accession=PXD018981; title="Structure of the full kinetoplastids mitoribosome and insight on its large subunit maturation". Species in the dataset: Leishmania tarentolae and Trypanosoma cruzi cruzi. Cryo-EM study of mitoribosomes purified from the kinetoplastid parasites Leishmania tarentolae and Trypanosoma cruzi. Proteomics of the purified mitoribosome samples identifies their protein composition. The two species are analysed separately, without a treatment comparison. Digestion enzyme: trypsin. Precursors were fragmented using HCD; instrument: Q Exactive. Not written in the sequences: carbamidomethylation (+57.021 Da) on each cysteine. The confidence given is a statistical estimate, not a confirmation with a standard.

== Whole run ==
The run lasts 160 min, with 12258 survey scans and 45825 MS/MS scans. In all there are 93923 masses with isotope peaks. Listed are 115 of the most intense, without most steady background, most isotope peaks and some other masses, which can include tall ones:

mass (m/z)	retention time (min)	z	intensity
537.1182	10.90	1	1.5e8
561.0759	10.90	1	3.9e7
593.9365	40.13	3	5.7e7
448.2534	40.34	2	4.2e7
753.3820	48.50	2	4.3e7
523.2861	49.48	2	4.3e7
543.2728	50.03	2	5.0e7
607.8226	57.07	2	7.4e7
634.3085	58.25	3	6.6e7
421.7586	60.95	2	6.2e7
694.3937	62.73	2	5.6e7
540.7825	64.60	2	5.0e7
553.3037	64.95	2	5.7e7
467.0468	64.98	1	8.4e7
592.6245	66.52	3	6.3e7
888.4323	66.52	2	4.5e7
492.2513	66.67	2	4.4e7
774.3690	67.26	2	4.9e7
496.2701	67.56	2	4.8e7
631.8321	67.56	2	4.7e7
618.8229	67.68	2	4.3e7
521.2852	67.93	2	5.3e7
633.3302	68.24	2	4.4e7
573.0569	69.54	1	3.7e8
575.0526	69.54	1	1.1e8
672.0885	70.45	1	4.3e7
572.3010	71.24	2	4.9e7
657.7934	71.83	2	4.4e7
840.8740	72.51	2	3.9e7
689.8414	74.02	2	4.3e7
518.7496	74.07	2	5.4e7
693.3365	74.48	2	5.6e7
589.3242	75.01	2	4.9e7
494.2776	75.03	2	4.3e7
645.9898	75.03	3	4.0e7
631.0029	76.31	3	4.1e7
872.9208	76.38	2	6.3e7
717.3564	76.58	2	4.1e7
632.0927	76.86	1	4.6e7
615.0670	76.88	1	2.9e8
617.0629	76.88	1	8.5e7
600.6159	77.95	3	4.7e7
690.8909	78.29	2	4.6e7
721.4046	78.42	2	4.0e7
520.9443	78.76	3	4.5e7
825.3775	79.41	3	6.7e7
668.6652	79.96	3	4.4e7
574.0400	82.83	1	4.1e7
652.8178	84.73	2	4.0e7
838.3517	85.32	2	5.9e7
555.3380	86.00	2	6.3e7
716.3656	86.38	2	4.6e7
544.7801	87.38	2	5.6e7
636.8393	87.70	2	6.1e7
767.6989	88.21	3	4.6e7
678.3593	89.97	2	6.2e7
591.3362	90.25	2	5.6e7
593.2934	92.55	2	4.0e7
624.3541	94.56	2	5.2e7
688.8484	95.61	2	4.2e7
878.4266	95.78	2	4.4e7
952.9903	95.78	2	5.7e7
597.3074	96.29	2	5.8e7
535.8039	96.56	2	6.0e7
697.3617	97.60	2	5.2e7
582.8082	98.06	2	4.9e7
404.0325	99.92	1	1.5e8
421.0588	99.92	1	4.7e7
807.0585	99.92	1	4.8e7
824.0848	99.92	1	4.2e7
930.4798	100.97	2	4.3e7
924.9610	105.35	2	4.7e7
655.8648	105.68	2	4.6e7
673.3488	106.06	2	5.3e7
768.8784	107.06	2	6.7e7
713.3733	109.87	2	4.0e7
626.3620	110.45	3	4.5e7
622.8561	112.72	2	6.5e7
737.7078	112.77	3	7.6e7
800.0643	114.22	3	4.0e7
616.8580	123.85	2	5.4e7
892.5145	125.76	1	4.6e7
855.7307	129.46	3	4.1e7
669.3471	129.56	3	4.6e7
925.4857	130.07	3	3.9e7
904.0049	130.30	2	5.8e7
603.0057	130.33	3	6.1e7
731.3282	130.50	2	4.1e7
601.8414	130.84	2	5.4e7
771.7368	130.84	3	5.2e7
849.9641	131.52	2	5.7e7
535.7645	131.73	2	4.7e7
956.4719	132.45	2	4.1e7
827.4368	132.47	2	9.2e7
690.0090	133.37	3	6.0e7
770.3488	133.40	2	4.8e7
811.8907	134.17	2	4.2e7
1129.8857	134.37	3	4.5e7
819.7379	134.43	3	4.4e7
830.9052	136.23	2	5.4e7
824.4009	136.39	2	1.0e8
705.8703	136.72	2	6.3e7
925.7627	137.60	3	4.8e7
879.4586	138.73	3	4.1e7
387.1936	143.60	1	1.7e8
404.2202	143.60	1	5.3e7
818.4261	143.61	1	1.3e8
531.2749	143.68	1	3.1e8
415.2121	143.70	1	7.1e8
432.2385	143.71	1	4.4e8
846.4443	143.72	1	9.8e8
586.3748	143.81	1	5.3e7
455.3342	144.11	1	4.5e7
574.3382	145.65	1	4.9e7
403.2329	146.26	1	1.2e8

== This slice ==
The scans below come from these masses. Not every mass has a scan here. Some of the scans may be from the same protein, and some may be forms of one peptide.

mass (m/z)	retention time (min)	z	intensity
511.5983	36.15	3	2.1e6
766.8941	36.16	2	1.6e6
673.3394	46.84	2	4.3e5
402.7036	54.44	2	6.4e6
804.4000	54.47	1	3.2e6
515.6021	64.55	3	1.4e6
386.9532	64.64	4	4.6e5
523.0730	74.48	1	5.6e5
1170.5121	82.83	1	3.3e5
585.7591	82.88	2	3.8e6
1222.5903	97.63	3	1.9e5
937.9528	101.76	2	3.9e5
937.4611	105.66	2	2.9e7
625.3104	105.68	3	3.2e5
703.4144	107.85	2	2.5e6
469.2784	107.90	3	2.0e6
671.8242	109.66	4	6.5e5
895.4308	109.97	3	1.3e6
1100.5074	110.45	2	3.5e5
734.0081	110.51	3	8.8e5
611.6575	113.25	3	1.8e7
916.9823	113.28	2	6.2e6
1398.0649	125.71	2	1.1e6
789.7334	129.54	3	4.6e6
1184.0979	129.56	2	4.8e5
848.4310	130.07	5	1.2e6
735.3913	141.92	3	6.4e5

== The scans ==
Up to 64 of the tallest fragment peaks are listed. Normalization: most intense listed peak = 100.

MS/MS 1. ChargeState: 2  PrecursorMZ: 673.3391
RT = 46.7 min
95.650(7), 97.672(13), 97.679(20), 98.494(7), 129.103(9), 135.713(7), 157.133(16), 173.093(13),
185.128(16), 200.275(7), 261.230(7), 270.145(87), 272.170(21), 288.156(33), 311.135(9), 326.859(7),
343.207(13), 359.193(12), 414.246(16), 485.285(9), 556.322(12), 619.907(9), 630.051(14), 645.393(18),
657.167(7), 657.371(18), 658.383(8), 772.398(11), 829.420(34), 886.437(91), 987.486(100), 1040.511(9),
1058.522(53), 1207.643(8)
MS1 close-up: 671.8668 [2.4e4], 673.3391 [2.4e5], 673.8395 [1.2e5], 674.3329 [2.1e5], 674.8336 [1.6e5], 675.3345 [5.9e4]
Top hit: SSIATGGDTAAAAPR
Posterior probability: 99%
Protein: Pentacotripeptide-repeat region of PRORP domain-containing protein (LtaPh_3031100, A0A640KN69)
Peak annotations: {"157.133": "int IA-CO", "173.093": "int AT", "185.128": "int IA", "270.145": "b3-H2O", "272.170": "y2", "288.156": "b3", "343.207": "y3", "359.193": "b4", "414.246": "y4", "485.285": "y5", "556.322": "y6", "657.371": "y7", "772.398": "y8", "829.420": "y9", "886.437": "y10", "987.486": "y11", "1040.511": "y12-H2O", "1058.522": "y12"}

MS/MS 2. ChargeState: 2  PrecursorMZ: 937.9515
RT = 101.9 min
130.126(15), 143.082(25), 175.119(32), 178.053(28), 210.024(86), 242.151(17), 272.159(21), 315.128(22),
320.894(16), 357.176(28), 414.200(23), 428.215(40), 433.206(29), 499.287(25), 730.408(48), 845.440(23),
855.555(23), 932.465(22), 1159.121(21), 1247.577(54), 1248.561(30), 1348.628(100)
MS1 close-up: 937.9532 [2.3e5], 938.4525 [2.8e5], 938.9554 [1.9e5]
Top hit: AAVDGITGEESN[Deamidated]ALLEER
Posterior probability: 99%
Protein: Enoyl-CoA hydratase/isomerase domain-containing protein (LtaPh_3633800, A0A640KUU3)
Peak annotations: {"143.082": "b2", "175.119": "y1", "242.151": "b3", "272.159": "int GIT", "357.176": "b4", "414.200": "b5", "433.206": "y3", "730.408": "y6", "845.440": "y7", "932.465": "y8", "1247.577": "y11", "1348.628": "y12"}

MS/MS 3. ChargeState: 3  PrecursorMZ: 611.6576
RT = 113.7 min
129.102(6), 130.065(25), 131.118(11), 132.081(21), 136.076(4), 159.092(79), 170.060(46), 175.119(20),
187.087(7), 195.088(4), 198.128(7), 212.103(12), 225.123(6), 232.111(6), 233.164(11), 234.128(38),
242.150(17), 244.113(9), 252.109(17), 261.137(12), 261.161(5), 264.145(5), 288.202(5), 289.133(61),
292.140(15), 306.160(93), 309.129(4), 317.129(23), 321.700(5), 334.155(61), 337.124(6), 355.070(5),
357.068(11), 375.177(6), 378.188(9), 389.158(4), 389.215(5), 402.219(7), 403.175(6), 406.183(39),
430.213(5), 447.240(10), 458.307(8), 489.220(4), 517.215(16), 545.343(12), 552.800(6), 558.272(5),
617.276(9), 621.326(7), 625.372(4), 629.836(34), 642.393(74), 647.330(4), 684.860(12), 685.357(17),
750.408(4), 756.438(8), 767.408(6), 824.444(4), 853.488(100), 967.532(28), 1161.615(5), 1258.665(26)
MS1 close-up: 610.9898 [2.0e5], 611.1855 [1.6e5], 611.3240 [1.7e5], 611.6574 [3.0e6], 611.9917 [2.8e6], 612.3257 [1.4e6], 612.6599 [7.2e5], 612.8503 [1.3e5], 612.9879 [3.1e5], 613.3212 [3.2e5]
Top hit: WFIQPGHNPNPSGLLR
Posterior probability: 99%
Protein: Enoyl-CoA hydratase/isomerase domain-containing protein (LtaPh_3633800, A0A640KUU3)
Peak annotations: {"159.092": "Imm-W", "175.119": "y1", "195.088": "int GH", "212.103": "int NP", "233.164": "int FI-CO", "242.150": "int IQ", "252.109": "int HN", "261.161": "int FI", "288.202": "y2", "292.140": "int PGH", "306.160": "a2", "309.129": "int GHN", "321.700": "y6^2", "334.155": "b2", "389.215": "int FIQ", "406.183": "int PGHN", "447.240": "b3", "458.307": "y4", "545.343": "y5", "552.800": "y10^2", "558.272": "b4-NH3", "617.276": "int PGHNPN", "621.326": "y12-NH3^2", "625.372": "y6-NH3", "629.836": "y12^2", "642.393": "y6", "684.860": "y13-H2O^2", "685.357": "y13-NH3^2", "750.408": "y14^2", "756.438": "y7", "853.488": "y8", "967.532": "y9", "1161.615": "y11", "1258.665": "y12"}

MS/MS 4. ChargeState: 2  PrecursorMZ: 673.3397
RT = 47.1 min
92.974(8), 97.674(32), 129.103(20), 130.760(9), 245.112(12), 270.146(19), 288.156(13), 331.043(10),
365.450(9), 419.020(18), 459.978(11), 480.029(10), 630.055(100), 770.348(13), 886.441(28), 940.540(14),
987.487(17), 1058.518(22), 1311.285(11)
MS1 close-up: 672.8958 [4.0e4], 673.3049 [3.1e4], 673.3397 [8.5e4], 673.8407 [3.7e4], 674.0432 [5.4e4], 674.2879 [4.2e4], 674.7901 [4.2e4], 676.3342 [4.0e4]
Same precursor as scan 1 and at about the same time. Shared peaks include scan 1's b3, y10, y11 and y12.
Top hit: SSIATGGDTAAAAPR
Posterior probability: 60%
Other candidates: something else, probability 40%
Protein: Pentacotripeptide-repeat region of PRORP domain-containing protein (LtaPh_3031100, A0A640KN69), if the peptide is right
Peak annotations: {"270.146": "b3-H2O", "288.156": "b3", "886.441": "y10", "987.487": "y11", "1058.518": "y12"}

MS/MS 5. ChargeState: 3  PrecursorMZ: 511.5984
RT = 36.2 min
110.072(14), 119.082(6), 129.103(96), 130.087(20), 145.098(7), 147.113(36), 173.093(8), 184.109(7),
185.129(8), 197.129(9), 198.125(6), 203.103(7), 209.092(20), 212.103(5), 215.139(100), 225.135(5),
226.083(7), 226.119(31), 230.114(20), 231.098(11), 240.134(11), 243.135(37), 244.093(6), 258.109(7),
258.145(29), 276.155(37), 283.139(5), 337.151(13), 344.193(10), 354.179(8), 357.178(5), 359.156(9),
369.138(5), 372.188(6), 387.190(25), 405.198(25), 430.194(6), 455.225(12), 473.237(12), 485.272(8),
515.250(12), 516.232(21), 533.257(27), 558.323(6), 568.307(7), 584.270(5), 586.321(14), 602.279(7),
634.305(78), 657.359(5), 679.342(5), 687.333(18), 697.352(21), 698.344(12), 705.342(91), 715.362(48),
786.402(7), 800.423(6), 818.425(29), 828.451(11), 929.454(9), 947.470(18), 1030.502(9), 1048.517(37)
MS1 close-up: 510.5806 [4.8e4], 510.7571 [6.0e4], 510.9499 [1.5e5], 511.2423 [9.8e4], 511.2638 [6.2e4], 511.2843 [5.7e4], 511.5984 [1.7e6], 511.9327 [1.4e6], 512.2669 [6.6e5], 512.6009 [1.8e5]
Top hit: LENKTEIATQEEK
Posterior probability: 99%
Protein: Enoyl-CoA hydratase/isomerase domain-containing protein (LtaPh_3633800, A0A640KUU3)
Peak annotations: {"129.103": "y1-H2O", "130.087": "y1-NH3", "145.098": "int AT-CO", "147.113": "y1", "173.093": "int AT", "185.129": "int IA", "203.103": "y3^2", "212.103": "int TQ-H2O", "215.139": "a2", "226.083": "int EN-H2O", "230.114": "int TQ", "231.098": "int TE", "243.135": "b2", "244.093": "int EN", "258.109": "int QE", "258.145": "y2-H2O", "276.155": "y2", "344.193": "int NKT", "354.179": "int ENK-H2O", "357.178": "b3", "359.156": "int TQE", "372.188": "int ENK", "387.190": "y3-H2O", "405.198": "y3", "430.194": "int ATQE", "473.237": "int ENKT", "485.272": "b4", "515.250": "y4-H2O", "516.232": "y4-NH3", "533.257": "y4", "558.323": "a5", "568.307": "b5-H2O", "586.321": "b5", "634.305": "y5", "687.333": "y6-H2O", "697.352": "b6-H2O", "705.342": "y6", "715.362": "b6", "800.423": "y7-H2O", "818.425": "y7", "828.451": "b7", "929.454": "y8-H2O", "947.470": "y8", "1030.502": "y9-H2O", "1048.517": "y9"}

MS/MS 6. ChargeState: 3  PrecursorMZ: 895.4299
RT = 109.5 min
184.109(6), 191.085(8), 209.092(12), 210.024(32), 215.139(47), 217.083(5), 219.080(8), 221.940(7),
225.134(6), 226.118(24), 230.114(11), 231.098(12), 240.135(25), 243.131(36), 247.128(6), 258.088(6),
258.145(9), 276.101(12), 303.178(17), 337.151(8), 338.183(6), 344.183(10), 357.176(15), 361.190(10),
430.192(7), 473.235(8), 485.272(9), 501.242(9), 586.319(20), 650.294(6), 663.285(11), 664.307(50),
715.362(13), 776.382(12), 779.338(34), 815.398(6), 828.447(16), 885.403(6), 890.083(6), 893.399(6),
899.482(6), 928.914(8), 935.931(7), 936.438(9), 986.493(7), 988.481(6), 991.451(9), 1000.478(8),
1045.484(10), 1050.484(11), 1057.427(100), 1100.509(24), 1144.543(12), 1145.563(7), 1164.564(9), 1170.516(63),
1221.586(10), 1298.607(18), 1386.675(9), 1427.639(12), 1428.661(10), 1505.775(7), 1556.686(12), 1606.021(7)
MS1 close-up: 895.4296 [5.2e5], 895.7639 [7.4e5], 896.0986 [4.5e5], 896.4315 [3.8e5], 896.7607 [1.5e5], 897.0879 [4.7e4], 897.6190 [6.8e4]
Against scan 5, the neutral mass is about 1151.49 Da heavier. Recurring here: scan 5's b2, b3, b4, b5, b6 and b7. Moved by the same mass: that scan's y1 to 1298.607 (y9 here), y2 to 1427.639 (y10 here), y3 to 1556.686 (y11 here).
Top hit: LENKTEIATQEEKIYDDYYYR
Posterior probability: 99%
Protein: Enoyl-CoA hydratase/isomerase domain-containing protein (LtaPh_3633800, A0A640KUU3)
Peak annotations: {"215.139": "a2", "230.114": "int TQ", "231.098": "int TE", "240.135": "int EK-H2O", "243.131": "b2", "258.145": "int EK", "338.183": "y2", "344.183": "int TEI", "357.176": "b3", "430.192": "int ATQE", "473.235": "int ENKT", "485.272": "b4", "501.242": "y3", "586.319": "b5", "664.307": "y4", "715.362": "b6", "779.338": "y5", "828.447": "b7", "893.399": "y13^2", "899.482": "b8", "928.914": "y14^2", "1057.427": "y7", "1100.509": "y17^2", "1164.564": "y18^2", "1170.516": "y8", "1221.586": "y19^2", "1298.607": "y9", "1386.675": "b12", "1427.639": "y10", "1556.686": "y11"}

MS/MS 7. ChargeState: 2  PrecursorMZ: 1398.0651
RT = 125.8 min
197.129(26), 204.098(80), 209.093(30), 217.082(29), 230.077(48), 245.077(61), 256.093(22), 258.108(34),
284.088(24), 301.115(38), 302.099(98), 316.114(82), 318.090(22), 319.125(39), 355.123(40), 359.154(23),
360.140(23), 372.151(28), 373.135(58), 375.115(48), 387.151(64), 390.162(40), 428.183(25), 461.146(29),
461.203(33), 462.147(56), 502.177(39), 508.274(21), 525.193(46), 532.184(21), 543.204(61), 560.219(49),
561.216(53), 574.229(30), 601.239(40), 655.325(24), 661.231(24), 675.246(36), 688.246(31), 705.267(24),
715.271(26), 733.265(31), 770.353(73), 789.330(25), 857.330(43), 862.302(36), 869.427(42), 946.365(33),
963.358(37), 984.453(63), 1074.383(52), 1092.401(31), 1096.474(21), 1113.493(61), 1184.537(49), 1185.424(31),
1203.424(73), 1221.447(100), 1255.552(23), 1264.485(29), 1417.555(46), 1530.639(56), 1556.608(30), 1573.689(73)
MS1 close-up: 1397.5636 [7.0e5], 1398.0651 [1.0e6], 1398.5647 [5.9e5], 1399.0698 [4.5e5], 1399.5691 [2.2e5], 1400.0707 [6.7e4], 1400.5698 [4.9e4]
Top hit: GSDDSVGDETEEPVLSEEDVDEAADNA via the M+1 peak
Posterior probability: 99%
Protein: Enoyl-CoA hydratase/isomerase domain-containing protein (LtaPh_3633800, A0A640KUU3)
Peak annotations: {"197.129": "int PV", "204.098": "y2", "217.082": "int SE", "230.077": "int DN", "245.077": "int DE", "258.108": "int AAD", "301.115": "y3-H2O", "302.099": "y3-NH3", "316.114": "int DEA", "319.125": "y3", "359.154": "int DSVG", "360.140": "int ETE", "372.151": "y4-H2O", "373.135": "y4-NH3", "375.115": "b4", "387.151": "int DEAA", "390.162": "y4", "461.203": "y5", "462.147": "b5", "543.204": "b6-H2O", "561.216": "b6", "688.246": "y7-NH3", "705.267": "y7", "733.265": "b8", "862.302": "b9", "963.358": "b10", "1074.383": "b11-H2O", "1092.401": "b11", "1203.424": "b12-H2O", "1221.447": "b12", "1264.485": "y12", "1417.555": "b14", "1530.639": "b15", "1573.689": "y15"}

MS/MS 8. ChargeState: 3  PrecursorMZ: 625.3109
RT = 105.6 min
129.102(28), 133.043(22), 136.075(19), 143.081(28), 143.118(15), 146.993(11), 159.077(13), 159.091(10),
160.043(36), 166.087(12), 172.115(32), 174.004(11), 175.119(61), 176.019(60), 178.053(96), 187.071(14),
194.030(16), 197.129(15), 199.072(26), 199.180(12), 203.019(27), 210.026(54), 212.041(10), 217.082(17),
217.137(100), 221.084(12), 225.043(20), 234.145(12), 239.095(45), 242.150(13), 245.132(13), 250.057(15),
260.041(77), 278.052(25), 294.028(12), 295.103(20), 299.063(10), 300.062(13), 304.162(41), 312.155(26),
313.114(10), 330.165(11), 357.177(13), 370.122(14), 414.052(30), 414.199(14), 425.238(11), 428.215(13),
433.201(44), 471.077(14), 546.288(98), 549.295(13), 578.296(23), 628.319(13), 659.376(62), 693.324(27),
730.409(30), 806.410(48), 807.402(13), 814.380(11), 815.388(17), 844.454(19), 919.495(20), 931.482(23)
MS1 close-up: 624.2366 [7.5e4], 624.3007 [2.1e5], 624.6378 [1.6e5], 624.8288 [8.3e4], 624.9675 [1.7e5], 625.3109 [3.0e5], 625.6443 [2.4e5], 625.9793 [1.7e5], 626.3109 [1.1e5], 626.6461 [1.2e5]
Relative to scan 2, this peptide measures about 0.98 Da lighter. Recurring here: scan 2's b2, b3, b4, b5, y1, y3 and y6. Shifted by that mass: that scan's y7 to 844.454, y8 to 931.482.
Top hit: AAVDGITGEESNALLEER
Posterior probability: 99%
Protein: Enoyl-CoA hydratase/isomerase domain-containing protein (LtaPh_3633800, A0A640KUU3)
Peak annotations: {"143.081": "b2", "175.119": "y1", "242.150": "b3", "304.162": "y2", "357.177": "b4", "414.199": "b5", "433.201": "y3", "546.288": "y4", "659.376": "y5", "730.409": "y6", "844.454": "y7", "931.482": "y8"}

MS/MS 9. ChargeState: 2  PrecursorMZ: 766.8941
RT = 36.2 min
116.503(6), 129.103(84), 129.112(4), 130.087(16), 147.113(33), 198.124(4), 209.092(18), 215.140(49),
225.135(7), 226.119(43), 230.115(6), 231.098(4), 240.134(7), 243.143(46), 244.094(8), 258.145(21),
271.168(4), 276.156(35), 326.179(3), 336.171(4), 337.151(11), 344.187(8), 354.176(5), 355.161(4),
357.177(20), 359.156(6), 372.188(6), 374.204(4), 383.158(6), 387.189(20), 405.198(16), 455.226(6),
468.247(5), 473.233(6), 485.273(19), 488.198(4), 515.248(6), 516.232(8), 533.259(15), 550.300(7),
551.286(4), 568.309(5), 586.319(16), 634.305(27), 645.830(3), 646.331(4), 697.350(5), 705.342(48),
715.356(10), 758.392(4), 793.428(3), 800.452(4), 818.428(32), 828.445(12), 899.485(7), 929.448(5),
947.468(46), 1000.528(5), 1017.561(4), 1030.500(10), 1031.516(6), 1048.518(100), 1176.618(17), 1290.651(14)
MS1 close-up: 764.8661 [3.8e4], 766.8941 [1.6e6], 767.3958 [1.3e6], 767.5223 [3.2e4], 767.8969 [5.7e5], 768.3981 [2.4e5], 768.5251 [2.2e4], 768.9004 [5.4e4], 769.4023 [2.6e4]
Same neutral mass as scan 5, at another charge and at about the same time. The peaks in common include scan 5's y2, y3, y4, y5, y6, y7, y8 and y9.
Top hit: LENKTEIATQEEK
Posterior probability: 99%
Protein: Enoyl-CoA hydratase/isomerase domain-containing protein (LtaPh_3633800, A0A640KUU3)
Peak annotations: {"129.103": "y1-H2O", "130.087": "y1-NH3", "147.113": "y1", "215.140": "a2", "230.115": "int TQ", "231.098": "int TE", "243.143": "int NK", "244.094": "int EN", "258.145": "y2-H2O", "276.156": "y2", "354.176": "int ENK-H2O", "357.177": "b3", "359.156": "int TQE", "372.188": "int ENK", "387.189": "y3-H2O", "405.198": "y3", "468.247": "b4-NH3", "473.233": "int ENKT", "485.273": "b4", "488.198": "int TQEE", "515.248": "y4-H2O", "516.232": "y4-NH3", "533.259": "y4", "568.309": "b5-H2O", "586.319": "b5", "634.305": "y5", "645.830": "y11^2", "646.331": "y11^2 13C", "697.350": "b6-H2O", "705.342": "y6", "715.356": "b6", "800.452": "a7", "818.428": "y7", "828.445": "b7", "899.485": "b8", "929.448": "y8-H2O", "947.468": "y8", "1000.528": "b9", "1030.500": "y9-H2O", "1048.518": "y9", "1176.618": "y10", "1290.651": "y11"}

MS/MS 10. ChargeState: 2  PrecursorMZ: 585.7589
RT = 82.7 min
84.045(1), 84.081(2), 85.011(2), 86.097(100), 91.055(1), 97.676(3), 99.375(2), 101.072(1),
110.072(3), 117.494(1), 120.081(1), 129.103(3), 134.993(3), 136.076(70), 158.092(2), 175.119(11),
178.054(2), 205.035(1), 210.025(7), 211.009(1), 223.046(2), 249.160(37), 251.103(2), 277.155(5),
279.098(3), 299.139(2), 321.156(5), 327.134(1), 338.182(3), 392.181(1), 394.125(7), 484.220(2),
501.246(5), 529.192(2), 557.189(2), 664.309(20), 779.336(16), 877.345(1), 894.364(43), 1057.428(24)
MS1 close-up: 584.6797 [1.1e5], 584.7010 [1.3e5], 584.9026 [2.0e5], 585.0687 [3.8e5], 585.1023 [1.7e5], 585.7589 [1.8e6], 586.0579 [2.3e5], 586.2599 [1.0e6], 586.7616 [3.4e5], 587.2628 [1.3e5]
Against scan 6, the neutral mass is about 1513.76 Da lighter. Shared peaks include scan 6's y2, y3, y4, y5 and y7.
Top hit: IYDDYYYR
Posterior probability: 99%
Protein: Enoyl-CoA hydratase/isomerase domain-containing protein (LtaPh_3633800, A0A640KUU3)
Peak annotations: {"86.097": "Imm-L/I", "136.076": "Imm-Y", "158.092": "y1-NH3", "175.119": "y1", "249.160": "a2", "251.103": "int YD-CO", "277.155": "b2", "279.098": "int YD", "299.139": "int YY-CO", "321.156": "y2-NH3", "327.134": "int YY", "338.182": "y2", "392.181": "b3", "394.125": "int YDD", "484.220": "y3-NH3", "501.246": "y3", "557.189": "int YDDY", "664.309": "y4", "779.336": "y5", "877.345": "y6-NH3", "894.364": "y6", "1057.428": "y7"}

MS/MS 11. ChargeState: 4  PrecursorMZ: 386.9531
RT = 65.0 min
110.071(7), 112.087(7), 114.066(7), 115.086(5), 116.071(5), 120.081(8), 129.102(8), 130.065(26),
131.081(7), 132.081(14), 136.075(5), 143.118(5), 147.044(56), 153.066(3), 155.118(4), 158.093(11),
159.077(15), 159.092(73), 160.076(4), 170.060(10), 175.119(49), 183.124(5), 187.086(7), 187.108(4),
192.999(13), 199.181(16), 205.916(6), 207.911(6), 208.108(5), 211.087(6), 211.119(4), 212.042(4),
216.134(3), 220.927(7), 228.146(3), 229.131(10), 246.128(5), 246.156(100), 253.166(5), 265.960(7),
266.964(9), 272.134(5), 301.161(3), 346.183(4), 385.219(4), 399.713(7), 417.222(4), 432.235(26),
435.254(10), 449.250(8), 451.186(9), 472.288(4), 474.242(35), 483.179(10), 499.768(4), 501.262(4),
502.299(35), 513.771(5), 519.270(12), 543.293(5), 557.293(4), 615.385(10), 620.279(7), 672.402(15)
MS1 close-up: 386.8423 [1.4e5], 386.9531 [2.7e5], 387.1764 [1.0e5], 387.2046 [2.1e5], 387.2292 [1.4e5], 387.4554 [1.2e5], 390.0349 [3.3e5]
Top hit: LRDAERGVESWAR
Posterior probability: 99%
Protein: Enoyl-CoA hydratase/isomerase domain-containing protein (LtaPh_3633800, A0A640KUU3)
Peak annotations: {"112.087": "Imm-R-NH3", "158.093": "y1-NH3", "159.092": "Imm-W", "175.119": "y1", "208.108": "y3-NH3^2", "228.146": "y2-H2O", "229.131": "y2-NH3", "246.156": "y2", "253.166": "b2-NH3", "272.134": "int RD", "385.219": "b3", "399.713": "b7^2", "432.235": "y3", "449.250": "b8^2", "501.262": "y4-H2O", "513.771": "b9^2", "519.270": "y4"}

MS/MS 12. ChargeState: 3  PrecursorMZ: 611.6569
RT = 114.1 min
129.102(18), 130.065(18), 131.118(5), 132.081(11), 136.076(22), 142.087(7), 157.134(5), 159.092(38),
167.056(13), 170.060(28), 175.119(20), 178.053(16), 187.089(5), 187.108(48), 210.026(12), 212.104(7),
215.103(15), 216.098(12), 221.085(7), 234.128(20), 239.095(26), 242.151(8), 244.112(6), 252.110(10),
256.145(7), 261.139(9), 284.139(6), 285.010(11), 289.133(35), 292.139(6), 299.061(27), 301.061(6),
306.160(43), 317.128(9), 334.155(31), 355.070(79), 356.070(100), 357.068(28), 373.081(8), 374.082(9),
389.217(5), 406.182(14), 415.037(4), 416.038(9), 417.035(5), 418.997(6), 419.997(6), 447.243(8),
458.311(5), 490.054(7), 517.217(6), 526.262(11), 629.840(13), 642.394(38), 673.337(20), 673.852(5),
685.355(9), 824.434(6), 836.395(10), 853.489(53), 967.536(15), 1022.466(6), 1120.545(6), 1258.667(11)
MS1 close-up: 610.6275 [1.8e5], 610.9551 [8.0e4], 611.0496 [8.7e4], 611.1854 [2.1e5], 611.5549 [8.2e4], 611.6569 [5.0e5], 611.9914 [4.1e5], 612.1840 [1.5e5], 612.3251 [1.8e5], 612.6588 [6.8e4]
The same precursor as scan 3 and at about the same time. Recurring here: that scan's b3, y1, y4, y6, y8, y9, y12 and y12^2.
Top hit: WFIQPGHNPNPSGLLR
Posterior probability: 99%
Protein: Enoyl-CoA hydratase/isomerase domain-containing protein (LtaPh_3633800, A0A640KUU3)
Peak annotations: {"159.092": "Imm-W", "175.119": "y1", "292.139": "int PGH", "306.160": "a2", "334.155": "b2", "389.217": "int FIQ", "406.182": "int PGHN", "447.243": "b3", "458.311": "y4", "629.840": "y12^2", "642.394": "y6", "685.355": "y13-NH3^2", "853.489": "y8", "967.536": "y9", "1258.667": "y12"}

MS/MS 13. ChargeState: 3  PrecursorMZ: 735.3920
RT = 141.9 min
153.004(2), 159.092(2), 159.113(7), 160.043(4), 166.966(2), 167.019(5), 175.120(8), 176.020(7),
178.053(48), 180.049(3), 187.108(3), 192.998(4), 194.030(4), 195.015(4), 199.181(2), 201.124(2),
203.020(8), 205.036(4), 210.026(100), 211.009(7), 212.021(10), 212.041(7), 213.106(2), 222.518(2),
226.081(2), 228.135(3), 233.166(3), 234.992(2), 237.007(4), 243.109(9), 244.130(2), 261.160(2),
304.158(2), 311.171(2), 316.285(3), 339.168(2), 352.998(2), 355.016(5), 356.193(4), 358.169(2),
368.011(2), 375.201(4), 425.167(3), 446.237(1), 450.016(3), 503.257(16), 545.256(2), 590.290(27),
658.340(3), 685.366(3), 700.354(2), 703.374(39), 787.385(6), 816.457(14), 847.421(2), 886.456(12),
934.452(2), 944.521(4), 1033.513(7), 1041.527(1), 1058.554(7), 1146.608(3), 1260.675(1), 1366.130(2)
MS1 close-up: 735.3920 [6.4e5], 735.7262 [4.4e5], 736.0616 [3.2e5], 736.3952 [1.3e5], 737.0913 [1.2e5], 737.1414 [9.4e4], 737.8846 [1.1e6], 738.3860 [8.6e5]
Top hit: SVDKDLEVFLNQLLSGAAER
Posterior probability: 99%
Protein: Enoyl-CoA hydratase/isomerase domain-containing protein (LtaPh_3633800, A0A640KUU3)
Peak annotations: {"159.113": "a2", "175.120": "y1", "187.108": "b2", "304.158": "y2", "356.193": "int LNQ", "358.169": "y3-NH3", "375.201": "y3", "446.237": "y4", "503.257": "y5", "545.256": "b5", "590.290": "y6", "658.340": "b6", "685.366": "y7-H2O", "703.374": "y7", "787.385": "b7", "816.457": "y8", "886.456": "b8", "944.521": "y9", "1033.513": "b9", "1041.527": "y10-NH3", "1058.554": "y10", "1146.608": "b10"}

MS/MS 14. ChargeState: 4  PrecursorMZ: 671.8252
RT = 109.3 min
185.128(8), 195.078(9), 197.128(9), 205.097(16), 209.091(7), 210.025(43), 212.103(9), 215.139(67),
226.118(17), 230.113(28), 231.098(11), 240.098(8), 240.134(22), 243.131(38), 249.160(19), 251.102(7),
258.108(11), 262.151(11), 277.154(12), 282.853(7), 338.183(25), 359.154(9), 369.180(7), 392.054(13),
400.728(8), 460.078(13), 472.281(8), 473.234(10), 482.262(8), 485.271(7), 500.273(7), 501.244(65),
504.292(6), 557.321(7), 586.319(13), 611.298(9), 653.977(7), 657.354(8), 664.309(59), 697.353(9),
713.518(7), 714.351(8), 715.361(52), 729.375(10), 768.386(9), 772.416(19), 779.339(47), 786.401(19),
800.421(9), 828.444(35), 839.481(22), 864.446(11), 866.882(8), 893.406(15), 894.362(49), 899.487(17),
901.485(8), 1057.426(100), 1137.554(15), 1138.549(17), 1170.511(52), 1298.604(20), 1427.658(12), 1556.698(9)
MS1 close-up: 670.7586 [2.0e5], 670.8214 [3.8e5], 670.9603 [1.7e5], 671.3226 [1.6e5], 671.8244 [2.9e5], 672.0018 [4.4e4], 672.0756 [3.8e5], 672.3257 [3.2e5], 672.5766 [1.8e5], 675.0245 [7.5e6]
Same neutral mass as scan 6, at another charge and at about the same time. Recurring here: that scan's y4, y5, y7, y8, y9, y10, y11 and y13^2.
Top hit: LENKTEIATQEEKIYDDYYYR
Posterior probability: 99%
Protein: Enoyl-CoA hydratase/isomerase domain-containing protein (LtaPh_3633800, A0A640KUU3)
Peak annotations: {"185.128": "int IA", "212.103": "int TQ-H2O", "215.139": "a2", "230.113": "int TQ", "231.098": "int TE", "240.098": "int QE-H2O", "243.131": "b2", "249.160": "int IY-CO", "258.108": "int QE", "277.154": "int IY", "338.183": "y2", "359.154": "int TQE", "473.234": "int ENKT", "485.271": "b4", "500.273": "int EEKI", "501.244": "y3", "586.319": "b5", "664.309": "y4", "697.353": "b6-H2O", "715.361": "b6", "779.339": "y5", "828.444": "b7", "893.406": "y13^2", "894.362": "y6", "899.487": "b8", "1057.426": "y7", "1170.511": "y8", "1298.604": "y9", "1427.658": "y10", "1556.698": "y11"}

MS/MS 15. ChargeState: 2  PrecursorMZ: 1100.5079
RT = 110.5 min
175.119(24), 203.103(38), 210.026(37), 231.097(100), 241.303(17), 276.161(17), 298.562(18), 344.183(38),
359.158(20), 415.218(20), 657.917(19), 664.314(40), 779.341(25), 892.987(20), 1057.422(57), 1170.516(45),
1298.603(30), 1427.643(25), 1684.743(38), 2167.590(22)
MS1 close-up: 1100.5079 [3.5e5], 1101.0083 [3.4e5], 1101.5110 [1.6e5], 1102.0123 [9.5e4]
Compared with scan 6, this peptide measures about 484.27 Da lighter. Shared peaks include scan 6's y4, y5, y7, y8, y9 and y10. Shifted by that mass: that scan's b6 to 231.097 (b2 here), b7 to 344.183 (b3 here), b8 to 415.218 (b4 here).
Top hit: TEIATQEEKIYDDYYYR
Posterior probability: 99%
Protein: Enoyl-CoA hydratase/isomerase domain-containing protein (LtaPh_3633800, A0A640KUU3)
Peak annotations: {"175.119": "y1", "203.103": "a2", "231.097": "b2", "344.183": "b3", "359.158": "int TQE", "415.218": "b4", "664.314": "y4", "779.341": "y5", "1057.422": "y7", "1170.516": "y8", "1298.603": "y9", "1427.643": "y10", "1684.743": "y12"}

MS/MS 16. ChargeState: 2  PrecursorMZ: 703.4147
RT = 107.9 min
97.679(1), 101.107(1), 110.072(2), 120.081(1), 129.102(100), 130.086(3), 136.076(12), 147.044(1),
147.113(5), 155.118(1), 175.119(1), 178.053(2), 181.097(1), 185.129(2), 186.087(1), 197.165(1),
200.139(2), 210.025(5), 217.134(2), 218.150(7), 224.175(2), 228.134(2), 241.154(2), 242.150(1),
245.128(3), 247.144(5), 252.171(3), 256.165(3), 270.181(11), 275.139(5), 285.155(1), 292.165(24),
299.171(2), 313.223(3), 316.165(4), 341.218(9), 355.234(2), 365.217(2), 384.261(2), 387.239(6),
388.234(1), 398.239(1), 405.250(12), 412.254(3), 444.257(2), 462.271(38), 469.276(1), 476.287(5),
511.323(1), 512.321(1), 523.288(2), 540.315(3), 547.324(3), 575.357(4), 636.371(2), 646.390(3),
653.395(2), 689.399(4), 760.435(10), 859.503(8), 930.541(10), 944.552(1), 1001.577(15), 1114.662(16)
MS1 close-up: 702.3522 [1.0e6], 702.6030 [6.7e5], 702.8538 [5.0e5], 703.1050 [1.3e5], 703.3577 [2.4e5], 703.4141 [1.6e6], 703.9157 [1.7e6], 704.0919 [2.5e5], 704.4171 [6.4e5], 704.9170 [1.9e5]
Top hit: YKLAAVANLPFAK
Posterior probability: 99%
Protein: Uncharacterized protein (C4B63_8g195, A0A2V2VUP5, Trypanosoma cruzi)
Peak annotations: {"101.107": "Imm-K", "120.081": "Imm-F", "129.102": "y1-H2O", "130.086": "y1-NH3", "136.076": "Imm-Y", "147.113": "y1", "185.129": "int LA", "186.087": "int AN", "200.139": "y2-H2O", "217.134": "int PF-CO", "218.150": "y2", "228.134": "int NL", "242.150": "int AAV", "245.128": "int PF", "256.165": "int LAA", "275.139": "b2-NH3", "285.155": "int VAN", "292.165": "b2", "299.171": "int ANL", "313.223": "int KLA", "316.165": "int PFA", "355.234": "int LAAV", "365.217": "y3", "384.261": "int KLAA", "387.239": "b3-H2O", "398.239": "int VANL", "405.250": "b3", "444.257": "y4-H2O", "462.271": "y4", "476.287": "b4", "547.324": "b5", "575.357": "y5", "646.390": "b6", "689.399": "y6", "760.435": "y7", "859.503": "y8", "930.541": "y9", "944.552": "b9", "1001.577": "y10", "1114.662": "y11"}

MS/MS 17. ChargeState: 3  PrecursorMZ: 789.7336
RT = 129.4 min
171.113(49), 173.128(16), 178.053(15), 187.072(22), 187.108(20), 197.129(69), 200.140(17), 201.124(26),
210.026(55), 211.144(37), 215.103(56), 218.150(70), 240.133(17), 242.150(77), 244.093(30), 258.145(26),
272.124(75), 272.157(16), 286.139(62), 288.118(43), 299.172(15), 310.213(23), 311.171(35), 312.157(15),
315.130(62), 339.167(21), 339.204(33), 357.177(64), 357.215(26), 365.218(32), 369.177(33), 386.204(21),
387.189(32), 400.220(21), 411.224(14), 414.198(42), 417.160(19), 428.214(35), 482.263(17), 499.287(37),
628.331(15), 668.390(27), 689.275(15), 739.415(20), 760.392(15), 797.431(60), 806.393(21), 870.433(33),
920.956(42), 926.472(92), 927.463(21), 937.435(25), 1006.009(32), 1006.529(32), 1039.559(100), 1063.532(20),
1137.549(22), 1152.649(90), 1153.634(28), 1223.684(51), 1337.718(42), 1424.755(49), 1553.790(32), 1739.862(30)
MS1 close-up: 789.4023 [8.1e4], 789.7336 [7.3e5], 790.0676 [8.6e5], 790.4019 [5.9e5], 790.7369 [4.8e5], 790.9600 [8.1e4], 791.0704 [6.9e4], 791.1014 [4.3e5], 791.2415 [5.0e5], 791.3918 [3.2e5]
Relative to scan 8, this peptide measures about 493.27 Da heavier. Recurring here: scan 8's b3, b4 and b5. Moved by the same mass: that scan's y1 to 668.390 (y5 here), y2 to 797.431 (y6 here), y3 to 926.472 (y7 here), y4 to 1039.559 (y8 here), y5 to 1152.649 (y9 here).
Top hit: AAVDGITGEESNALLEERFFAK
Posterior probability: 98%
Protein: Enoyl-CoA hydratase/isomerase domain-containing protein (LtaPh_3633800, A0A640KUU3)
Peak annotations: {"171.113": "int AV", "187.072": "int GE", "187.108": "int VD-CO", "200.140": "y2-H2O", "201.124": "y2-NH3", "215.103": "int VD", "218.150": "y2", "242.150": "b3", "272.124": "int VDG", "286.139": "int AVD", "288.118": "int TGE", "299.172": "int NAL", "339.167": "b4-H2O", "357.177": "b4", "365.218": "y3", "386.204": "a5", "387.189": "int DGIT", "414.198": "b5", "417.160": "int TGEE", "628.331": "b7", "668.390": "y5", "797.431": "y6", "870.433": "y15^2", "920.956": "y16^2", "926.472": "y7", "1006.009": "y18^2", "1039.559": "y8", "1063.532": "y19^2", "1152.649": "y9", "1223.684": "y10", "1337.718": "y11", "1424.755": "y12", "1553.790": "y13", "1739.862": "y15"}

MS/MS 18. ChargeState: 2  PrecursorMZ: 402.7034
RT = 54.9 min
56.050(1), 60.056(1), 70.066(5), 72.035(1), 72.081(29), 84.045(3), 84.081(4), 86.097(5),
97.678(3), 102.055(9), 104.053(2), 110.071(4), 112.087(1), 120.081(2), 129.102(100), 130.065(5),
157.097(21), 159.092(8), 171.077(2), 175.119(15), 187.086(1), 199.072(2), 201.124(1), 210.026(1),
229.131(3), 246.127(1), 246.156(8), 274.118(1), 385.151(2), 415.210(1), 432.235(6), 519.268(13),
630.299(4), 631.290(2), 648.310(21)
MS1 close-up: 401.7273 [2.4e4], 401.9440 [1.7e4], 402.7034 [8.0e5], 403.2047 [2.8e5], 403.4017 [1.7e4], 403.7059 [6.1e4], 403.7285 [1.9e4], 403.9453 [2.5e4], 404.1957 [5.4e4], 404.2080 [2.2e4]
Relative to scan 11, the neutral mass is about 740.39 Da lighter. Shared peaks include that scan's y1, y2, y3 and y4.
Top hit: GVESWAR
Posterior probability: 99%
Protein: Enoyl-CoA hydratase/isomerase domain-containing protein (LtaPh_3633800, A0A640KUU3)
Peak annotations: {"72.081": "Imm-V", "84.045": "Imm-E-H2O", "102.055": "Imm-E", "112.087": "Imm-R-NH3", "129.102": "a2", "157.097": "b2", "159.092": "Imm-W", "175.119": "y1", "229.131": "y2-NH3", "246.156": "y2", "274.118": "int SW", "415.210": "y3-NH3", "432.235": "y3", "519.268": "y4", "648.310": "y5"}

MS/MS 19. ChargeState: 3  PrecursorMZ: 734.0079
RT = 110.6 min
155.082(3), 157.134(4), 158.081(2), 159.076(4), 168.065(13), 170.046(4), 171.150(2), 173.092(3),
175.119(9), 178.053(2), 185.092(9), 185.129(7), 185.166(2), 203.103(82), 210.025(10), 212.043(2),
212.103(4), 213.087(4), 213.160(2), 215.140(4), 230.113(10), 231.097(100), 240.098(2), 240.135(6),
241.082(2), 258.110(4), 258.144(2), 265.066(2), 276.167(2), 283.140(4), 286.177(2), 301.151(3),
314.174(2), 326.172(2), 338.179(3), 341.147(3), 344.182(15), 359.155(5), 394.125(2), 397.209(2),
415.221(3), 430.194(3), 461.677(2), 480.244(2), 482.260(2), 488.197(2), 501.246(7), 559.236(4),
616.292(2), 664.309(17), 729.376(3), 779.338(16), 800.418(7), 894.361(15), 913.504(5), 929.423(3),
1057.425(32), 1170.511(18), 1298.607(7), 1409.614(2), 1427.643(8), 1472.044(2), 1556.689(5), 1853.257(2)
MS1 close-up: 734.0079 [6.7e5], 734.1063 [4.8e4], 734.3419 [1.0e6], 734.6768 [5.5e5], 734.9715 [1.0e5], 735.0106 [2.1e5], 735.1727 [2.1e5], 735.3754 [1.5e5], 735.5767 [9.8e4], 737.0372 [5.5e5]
Same neutral mass as scan 15, in a different charge state and at about the same time. Shared peaks include that scan's b4, y1, y4, y5, y7, y8, y9 and y10.
Top hit: TEIATQEEKIYDDYYYR
Posterior probability: 99%
Protein: Enoyl-CoA hydratase/isomerase domain-containing protein (LtaPh_3633800, A0A640KUU3)
Peak annotations: {"155.082": "int AT-H2O", "157.134": "int IA-CO", "173.092": "int AT", "175.119": "y1", "185.129": "int IA", "203.103": "a2", "212.103": "int TQ-H2O", "213.087": "b2-H2O", "230.113": "int TQ", "231.097": "b2", "240.098": "int QE-H2O", "240.135": "int EK-H2O", "258.110": "int QE", "258.144": "int EK", "283.140": "int ATQ-H2O", "286.177": "int IAT", "301.151": "int ATQ", "326.172": "b3-H2O", "338.179": "y2", "341.147": "int TQE-H2O", "344.182": "b3", "359.155": "int TQE", "394.125": "int YDD", "397.209": "b4-H2O", "415.221": "b4", "430.194": "int ATQE", "488.197": "int TQEE", "501.246": "y3", "664.309": "y4", "779.338": "y5", "894.361": "y6", "1057.425": "y7", "1170.511": "y8", "1298.607": "y9", "1427.643": "y10", "1556.689": "y11"}

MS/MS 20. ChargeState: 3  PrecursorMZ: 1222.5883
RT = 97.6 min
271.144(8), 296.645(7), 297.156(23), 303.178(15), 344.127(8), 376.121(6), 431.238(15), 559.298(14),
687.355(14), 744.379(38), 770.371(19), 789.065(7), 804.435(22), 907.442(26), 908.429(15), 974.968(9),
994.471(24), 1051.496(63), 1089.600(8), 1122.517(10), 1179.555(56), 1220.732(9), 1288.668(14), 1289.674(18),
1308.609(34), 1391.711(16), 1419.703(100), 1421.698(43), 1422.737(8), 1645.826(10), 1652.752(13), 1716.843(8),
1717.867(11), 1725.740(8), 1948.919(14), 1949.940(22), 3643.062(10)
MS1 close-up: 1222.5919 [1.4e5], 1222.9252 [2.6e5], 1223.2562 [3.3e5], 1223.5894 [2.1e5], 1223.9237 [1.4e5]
Top hit: no confident match

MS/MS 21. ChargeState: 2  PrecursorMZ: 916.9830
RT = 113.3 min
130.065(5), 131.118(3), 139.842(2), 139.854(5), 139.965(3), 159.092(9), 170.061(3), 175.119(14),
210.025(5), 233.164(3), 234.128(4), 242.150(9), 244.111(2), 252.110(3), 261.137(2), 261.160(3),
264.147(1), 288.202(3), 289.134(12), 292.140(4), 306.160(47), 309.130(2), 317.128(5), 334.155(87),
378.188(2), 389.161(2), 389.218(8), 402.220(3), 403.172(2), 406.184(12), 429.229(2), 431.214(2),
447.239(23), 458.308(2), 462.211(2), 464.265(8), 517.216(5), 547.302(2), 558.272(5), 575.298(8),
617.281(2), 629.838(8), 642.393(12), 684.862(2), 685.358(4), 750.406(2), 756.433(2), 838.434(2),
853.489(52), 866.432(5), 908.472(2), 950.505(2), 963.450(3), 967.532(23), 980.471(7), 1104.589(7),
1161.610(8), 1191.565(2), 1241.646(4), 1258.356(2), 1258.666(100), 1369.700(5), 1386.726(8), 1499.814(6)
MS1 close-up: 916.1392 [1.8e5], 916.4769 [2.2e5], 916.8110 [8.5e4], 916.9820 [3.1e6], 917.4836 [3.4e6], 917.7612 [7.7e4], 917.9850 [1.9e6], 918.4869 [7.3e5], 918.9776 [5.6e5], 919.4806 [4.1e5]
The same neutral mass as scan 3, in a different charge state and at about the same time. Shared peaks include that scan's y6, y7, y8, y9, y11, y12, y12^2 and y14^2.
Top hit: WFIQPGHNPNPSGLLR
Posterior probability: 99%
Protein: Enoyl-CoA hydratase/isomerase domain-containing protein (LtaPh_3633800, A0A640KUU3)
Peak annotations: {"159.092": "Imm-W", "175.119": "y1", "233.164": "int FI-CO", "242.150": "int IQ", "252.110": "int HN", "261.160": "int FI", "288.202": "y2", "292.140": "int PGH", "306.160": "a2", "309.130": "int GHN", "334.155": "b2", "389.218": "int FIQ", "406.184": "int PGHN", "429.229": "b3-H2O", "447.239": "b3", "458.308": "y4", "547.302": "a4", "558.272": "b4-NH3", "575.298": "b4", "617.281": "int PGHNPN", "629.838": "y12^2", "642.393": "y6", "684.862": "y13-H2O^2", "685.358": "y13-NH3^2", "750.406": "y14^2", "756.433": "y7", "838.434": "a7", "853.489": "y8", "866.432": "b7", "908.472": "precursor-NH3^2", "950.505": "y9-NH3", "963.450": "b8-NH3", "967.532": "y9", "980.471": "b8", "1104.589": "y10", "1161.610": "y11", "1191.565": "b10", "1241.646": "y12-NH3", "1258.666": "y12", "1369.700": "y13-NH3", "1386.726": "y13", "1499.814": "y14"}

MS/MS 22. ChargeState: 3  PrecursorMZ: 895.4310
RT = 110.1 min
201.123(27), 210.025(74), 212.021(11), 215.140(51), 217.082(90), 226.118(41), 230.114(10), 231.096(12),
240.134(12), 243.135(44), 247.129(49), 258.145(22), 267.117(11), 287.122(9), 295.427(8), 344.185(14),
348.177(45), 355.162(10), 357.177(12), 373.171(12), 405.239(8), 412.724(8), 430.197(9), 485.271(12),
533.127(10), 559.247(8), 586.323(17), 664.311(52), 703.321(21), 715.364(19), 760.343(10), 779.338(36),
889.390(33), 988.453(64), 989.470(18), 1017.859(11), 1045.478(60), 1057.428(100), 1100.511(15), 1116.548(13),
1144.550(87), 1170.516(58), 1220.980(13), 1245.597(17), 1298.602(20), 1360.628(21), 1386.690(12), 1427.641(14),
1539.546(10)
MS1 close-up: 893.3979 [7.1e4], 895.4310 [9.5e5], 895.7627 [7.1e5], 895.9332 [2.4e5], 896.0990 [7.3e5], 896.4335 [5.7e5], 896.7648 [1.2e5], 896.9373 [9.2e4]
The same neutral mass as scan 14, at another charge. The peaks in common include that scan's b5, b6, y4, y5, y7, y8, y9 and y10.
Top hit: LENKTEIATQEEKIYDDYYYR
Posterior probability: 99%
Protein: Enoyl-CoA hydratase/isomerase domain-containing protein (LtaPh_3633800, A0A640KUU3)
Peak annotations: {"215.140": "a2", "243.135": "b2", "344.185": "int TEI", "357.177": "b3", "430.197": "int ATQE", "485.271": "b4", "586.323": "b5", "664.311": "y4", "715.364": "b6", "779.338": "y5", "1057.428": "y7", "1100.511": "y17^2", "1170.516": "y8", "1298.602": "y9", "1386.690": "b12", "1427.641": "y10"}

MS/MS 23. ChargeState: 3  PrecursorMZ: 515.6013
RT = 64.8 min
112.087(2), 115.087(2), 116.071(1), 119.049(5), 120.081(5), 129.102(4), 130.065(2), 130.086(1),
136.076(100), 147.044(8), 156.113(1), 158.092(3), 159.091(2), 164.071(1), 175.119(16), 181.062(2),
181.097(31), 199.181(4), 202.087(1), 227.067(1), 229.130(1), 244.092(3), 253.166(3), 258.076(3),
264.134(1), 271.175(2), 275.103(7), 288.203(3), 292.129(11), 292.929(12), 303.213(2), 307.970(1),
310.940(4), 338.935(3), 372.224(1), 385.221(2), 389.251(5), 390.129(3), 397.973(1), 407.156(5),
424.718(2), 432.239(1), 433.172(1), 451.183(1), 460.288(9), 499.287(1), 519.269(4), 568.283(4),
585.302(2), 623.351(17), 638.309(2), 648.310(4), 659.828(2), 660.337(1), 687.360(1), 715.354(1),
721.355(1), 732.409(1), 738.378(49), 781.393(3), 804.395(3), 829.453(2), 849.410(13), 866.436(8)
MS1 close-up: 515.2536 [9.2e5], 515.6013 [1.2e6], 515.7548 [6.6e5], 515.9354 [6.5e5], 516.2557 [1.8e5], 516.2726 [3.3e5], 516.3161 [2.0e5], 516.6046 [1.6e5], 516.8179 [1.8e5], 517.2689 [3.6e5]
The same neutral mass as scan 11, at another charge and at about the same time. Shared peaks include that scan's b3, y1, y3 and y4.
Top hit: LRDAERGVESWAR
Posterior probability: 90%
Protein: Enoyl-CoA hydratase/isomerase domain-containing protein (LtaPh_3633800, A0A640KUU3)
Peak annotations: {"112.087": "Imm-R-NH3", "158.092": "y1-NH3", "159.091": "Imm-W", "175.119": "y1", "229.130": "y2-NH3", "253.166": "b2-NH3", "385.221": "b3", "432.239": "y3", "519.269": "y4", "568.283": "b5-NH3", "585.302": "b5", "638.309": "y11^2", "648.310": "y5", "781.393": "b7-NH3", "804.395": "y7"}
Probable co-eluting peptide: YQDYATLR (2+), giving y2 288.203, b2 292.129, y3 389.251, b3 407.156, y4 460.288, y5 623.351, y6 738.378, y7 866.436

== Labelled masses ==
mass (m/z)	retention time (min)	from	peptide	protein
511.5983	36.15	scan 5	LENKTEIATQEEK	Enoyl-CoA hydratase/isomerase domain-containing protein (A0A640KUU3)
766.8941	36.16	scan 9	LENKTEIATQEEK	Enoyl-CoA hydratase/isomerase domain-containing protein (A0A640KUU3)
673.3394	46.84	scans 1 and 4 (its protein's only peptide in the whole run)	SSIATGGDTAAAAPR	Pentacotripeptide-repeat region of PRORP domain-containing protein (A0A640KN69) (rests on one peptide)
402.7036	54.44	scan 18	GVESWAR	Enoyl-CoA hydratase/isomerase domain-containing protein (A0A640KUU3)
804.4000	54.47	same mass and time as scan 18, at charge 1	GVESWAR	Enoyl-CoA hydratase/isomerase domain-containing protein (A0A640KUU3)
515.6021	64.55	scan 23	LRDAERGVESWAR	Enoyl-CoA hydratase/isomerase domain-containing protein (A0A640KUU3)
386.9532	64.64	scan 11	LRDAERGVESWAR	Enoyl-CoA hydratase/isomerase domain-containing protein (A0A640KUU3)
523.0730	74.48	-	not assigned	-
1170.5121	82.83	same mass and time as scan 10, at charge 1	IYDDYYYR	Enoyl-CoA hydratase/isomerase domain-containing protein (A0A640KUU3)
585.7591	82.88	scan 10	IYDDYYYR	Enoyl-CoA hydratase/isomerase domain-containing protein (A0A640KUU3)
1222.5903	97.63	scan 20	not assigned	-
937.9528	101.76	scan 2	AAVDGITGEESN[Deamidated]ALLEER	Enoyl-CoA hydratase/isomerase domain-containing protein (A0A640KUU3)
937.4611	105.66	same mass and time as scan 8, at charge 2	AAVDGITGEESNALLEER	Enoyl-CoA hydratase/isomerase domain-containing protein (A0A640KUU3)
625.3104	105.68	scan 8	AAVDGITGEESNALLEER	Enoyl-CoA hydratase/isomerase domain-containing protein (A0A640KUU3)
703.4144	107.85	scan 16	YKLAAVANLPFAK	Uncharacterized protein (A0A2V2VUP5)
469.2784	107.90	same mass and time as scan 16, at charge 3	YKLAAVANLPFAK	Uncharacterized protein (A0A2V2VUP5)
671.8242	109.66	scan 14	LENKTEIATQEEKIYDDYYYR	Enoyl-CoA hydratase/isomerase domain-containing protein (A0A640KUU3)
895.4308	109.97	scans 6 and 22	LENKTEIATQEEKIYDDYYYR	Enoyl-CoA hydratase/isomerase domain-containing protein (A0A640KUU3)
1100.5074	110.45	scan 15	TEIATQEEKIYDDYYYR	Enoyl-CoA hydratase/isomerase domain-containing protein (A0A640KUU3)
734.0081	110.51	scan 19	TEIATQEEKIYDDYYYR	Enoyl-CoA hydratase/isomerase domain-containing protein (A0A640KUU3)
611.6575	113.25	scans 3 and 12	WFIQPGHNPNPSGLLR	Enoyl-CoA hydratase/isomerase domain-containing protein (A0A640KUU3)
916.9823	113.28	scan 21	WFIQPGHNPNPSGLLR	Enoyl-CoA hydratase/isomerase domain-containing protein (A0A640KUU3)
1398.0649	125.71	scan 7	GSDDSVGDETEEPVLSEEDVDEAADNA via the M+1 peak	Enoyl-CoA hydratase/isomerase domain-containing protein (A0A640KUU3)
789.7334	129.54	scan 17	AAVDGITGEESNALLEERFFAK	Enoyl-CoA hydratase/isomerase domain-containing protein (A0A640KUU3)
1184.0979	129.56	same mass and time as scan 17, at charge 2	AAVDGITGEESNALLEERFFAK	Enoyl-CoA hydratase/isomerase domain-containing protein (A0A640KUU3)
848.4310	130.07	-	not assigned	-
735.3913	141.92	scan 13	SVDKDLEVFLNQLLSGAAER	Enoyl-CoA hydratase/isomerase domain-containing protein (A0A640KUU3)

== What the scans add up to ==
- Scans 2, 3, 5, 6, 7, 8, 9, 10, 11, 12, 13, 14, 15, 17, 18, 19, 21, 22 and 23: 11 peptides of Enoyl-CoA hydratase/isomerase domain-containing protein (LtaPh_3633800, A0A640KUU3). These scans cover residues 1032-1066, 1077-1113 and 1124-1170 of its 1170 residues.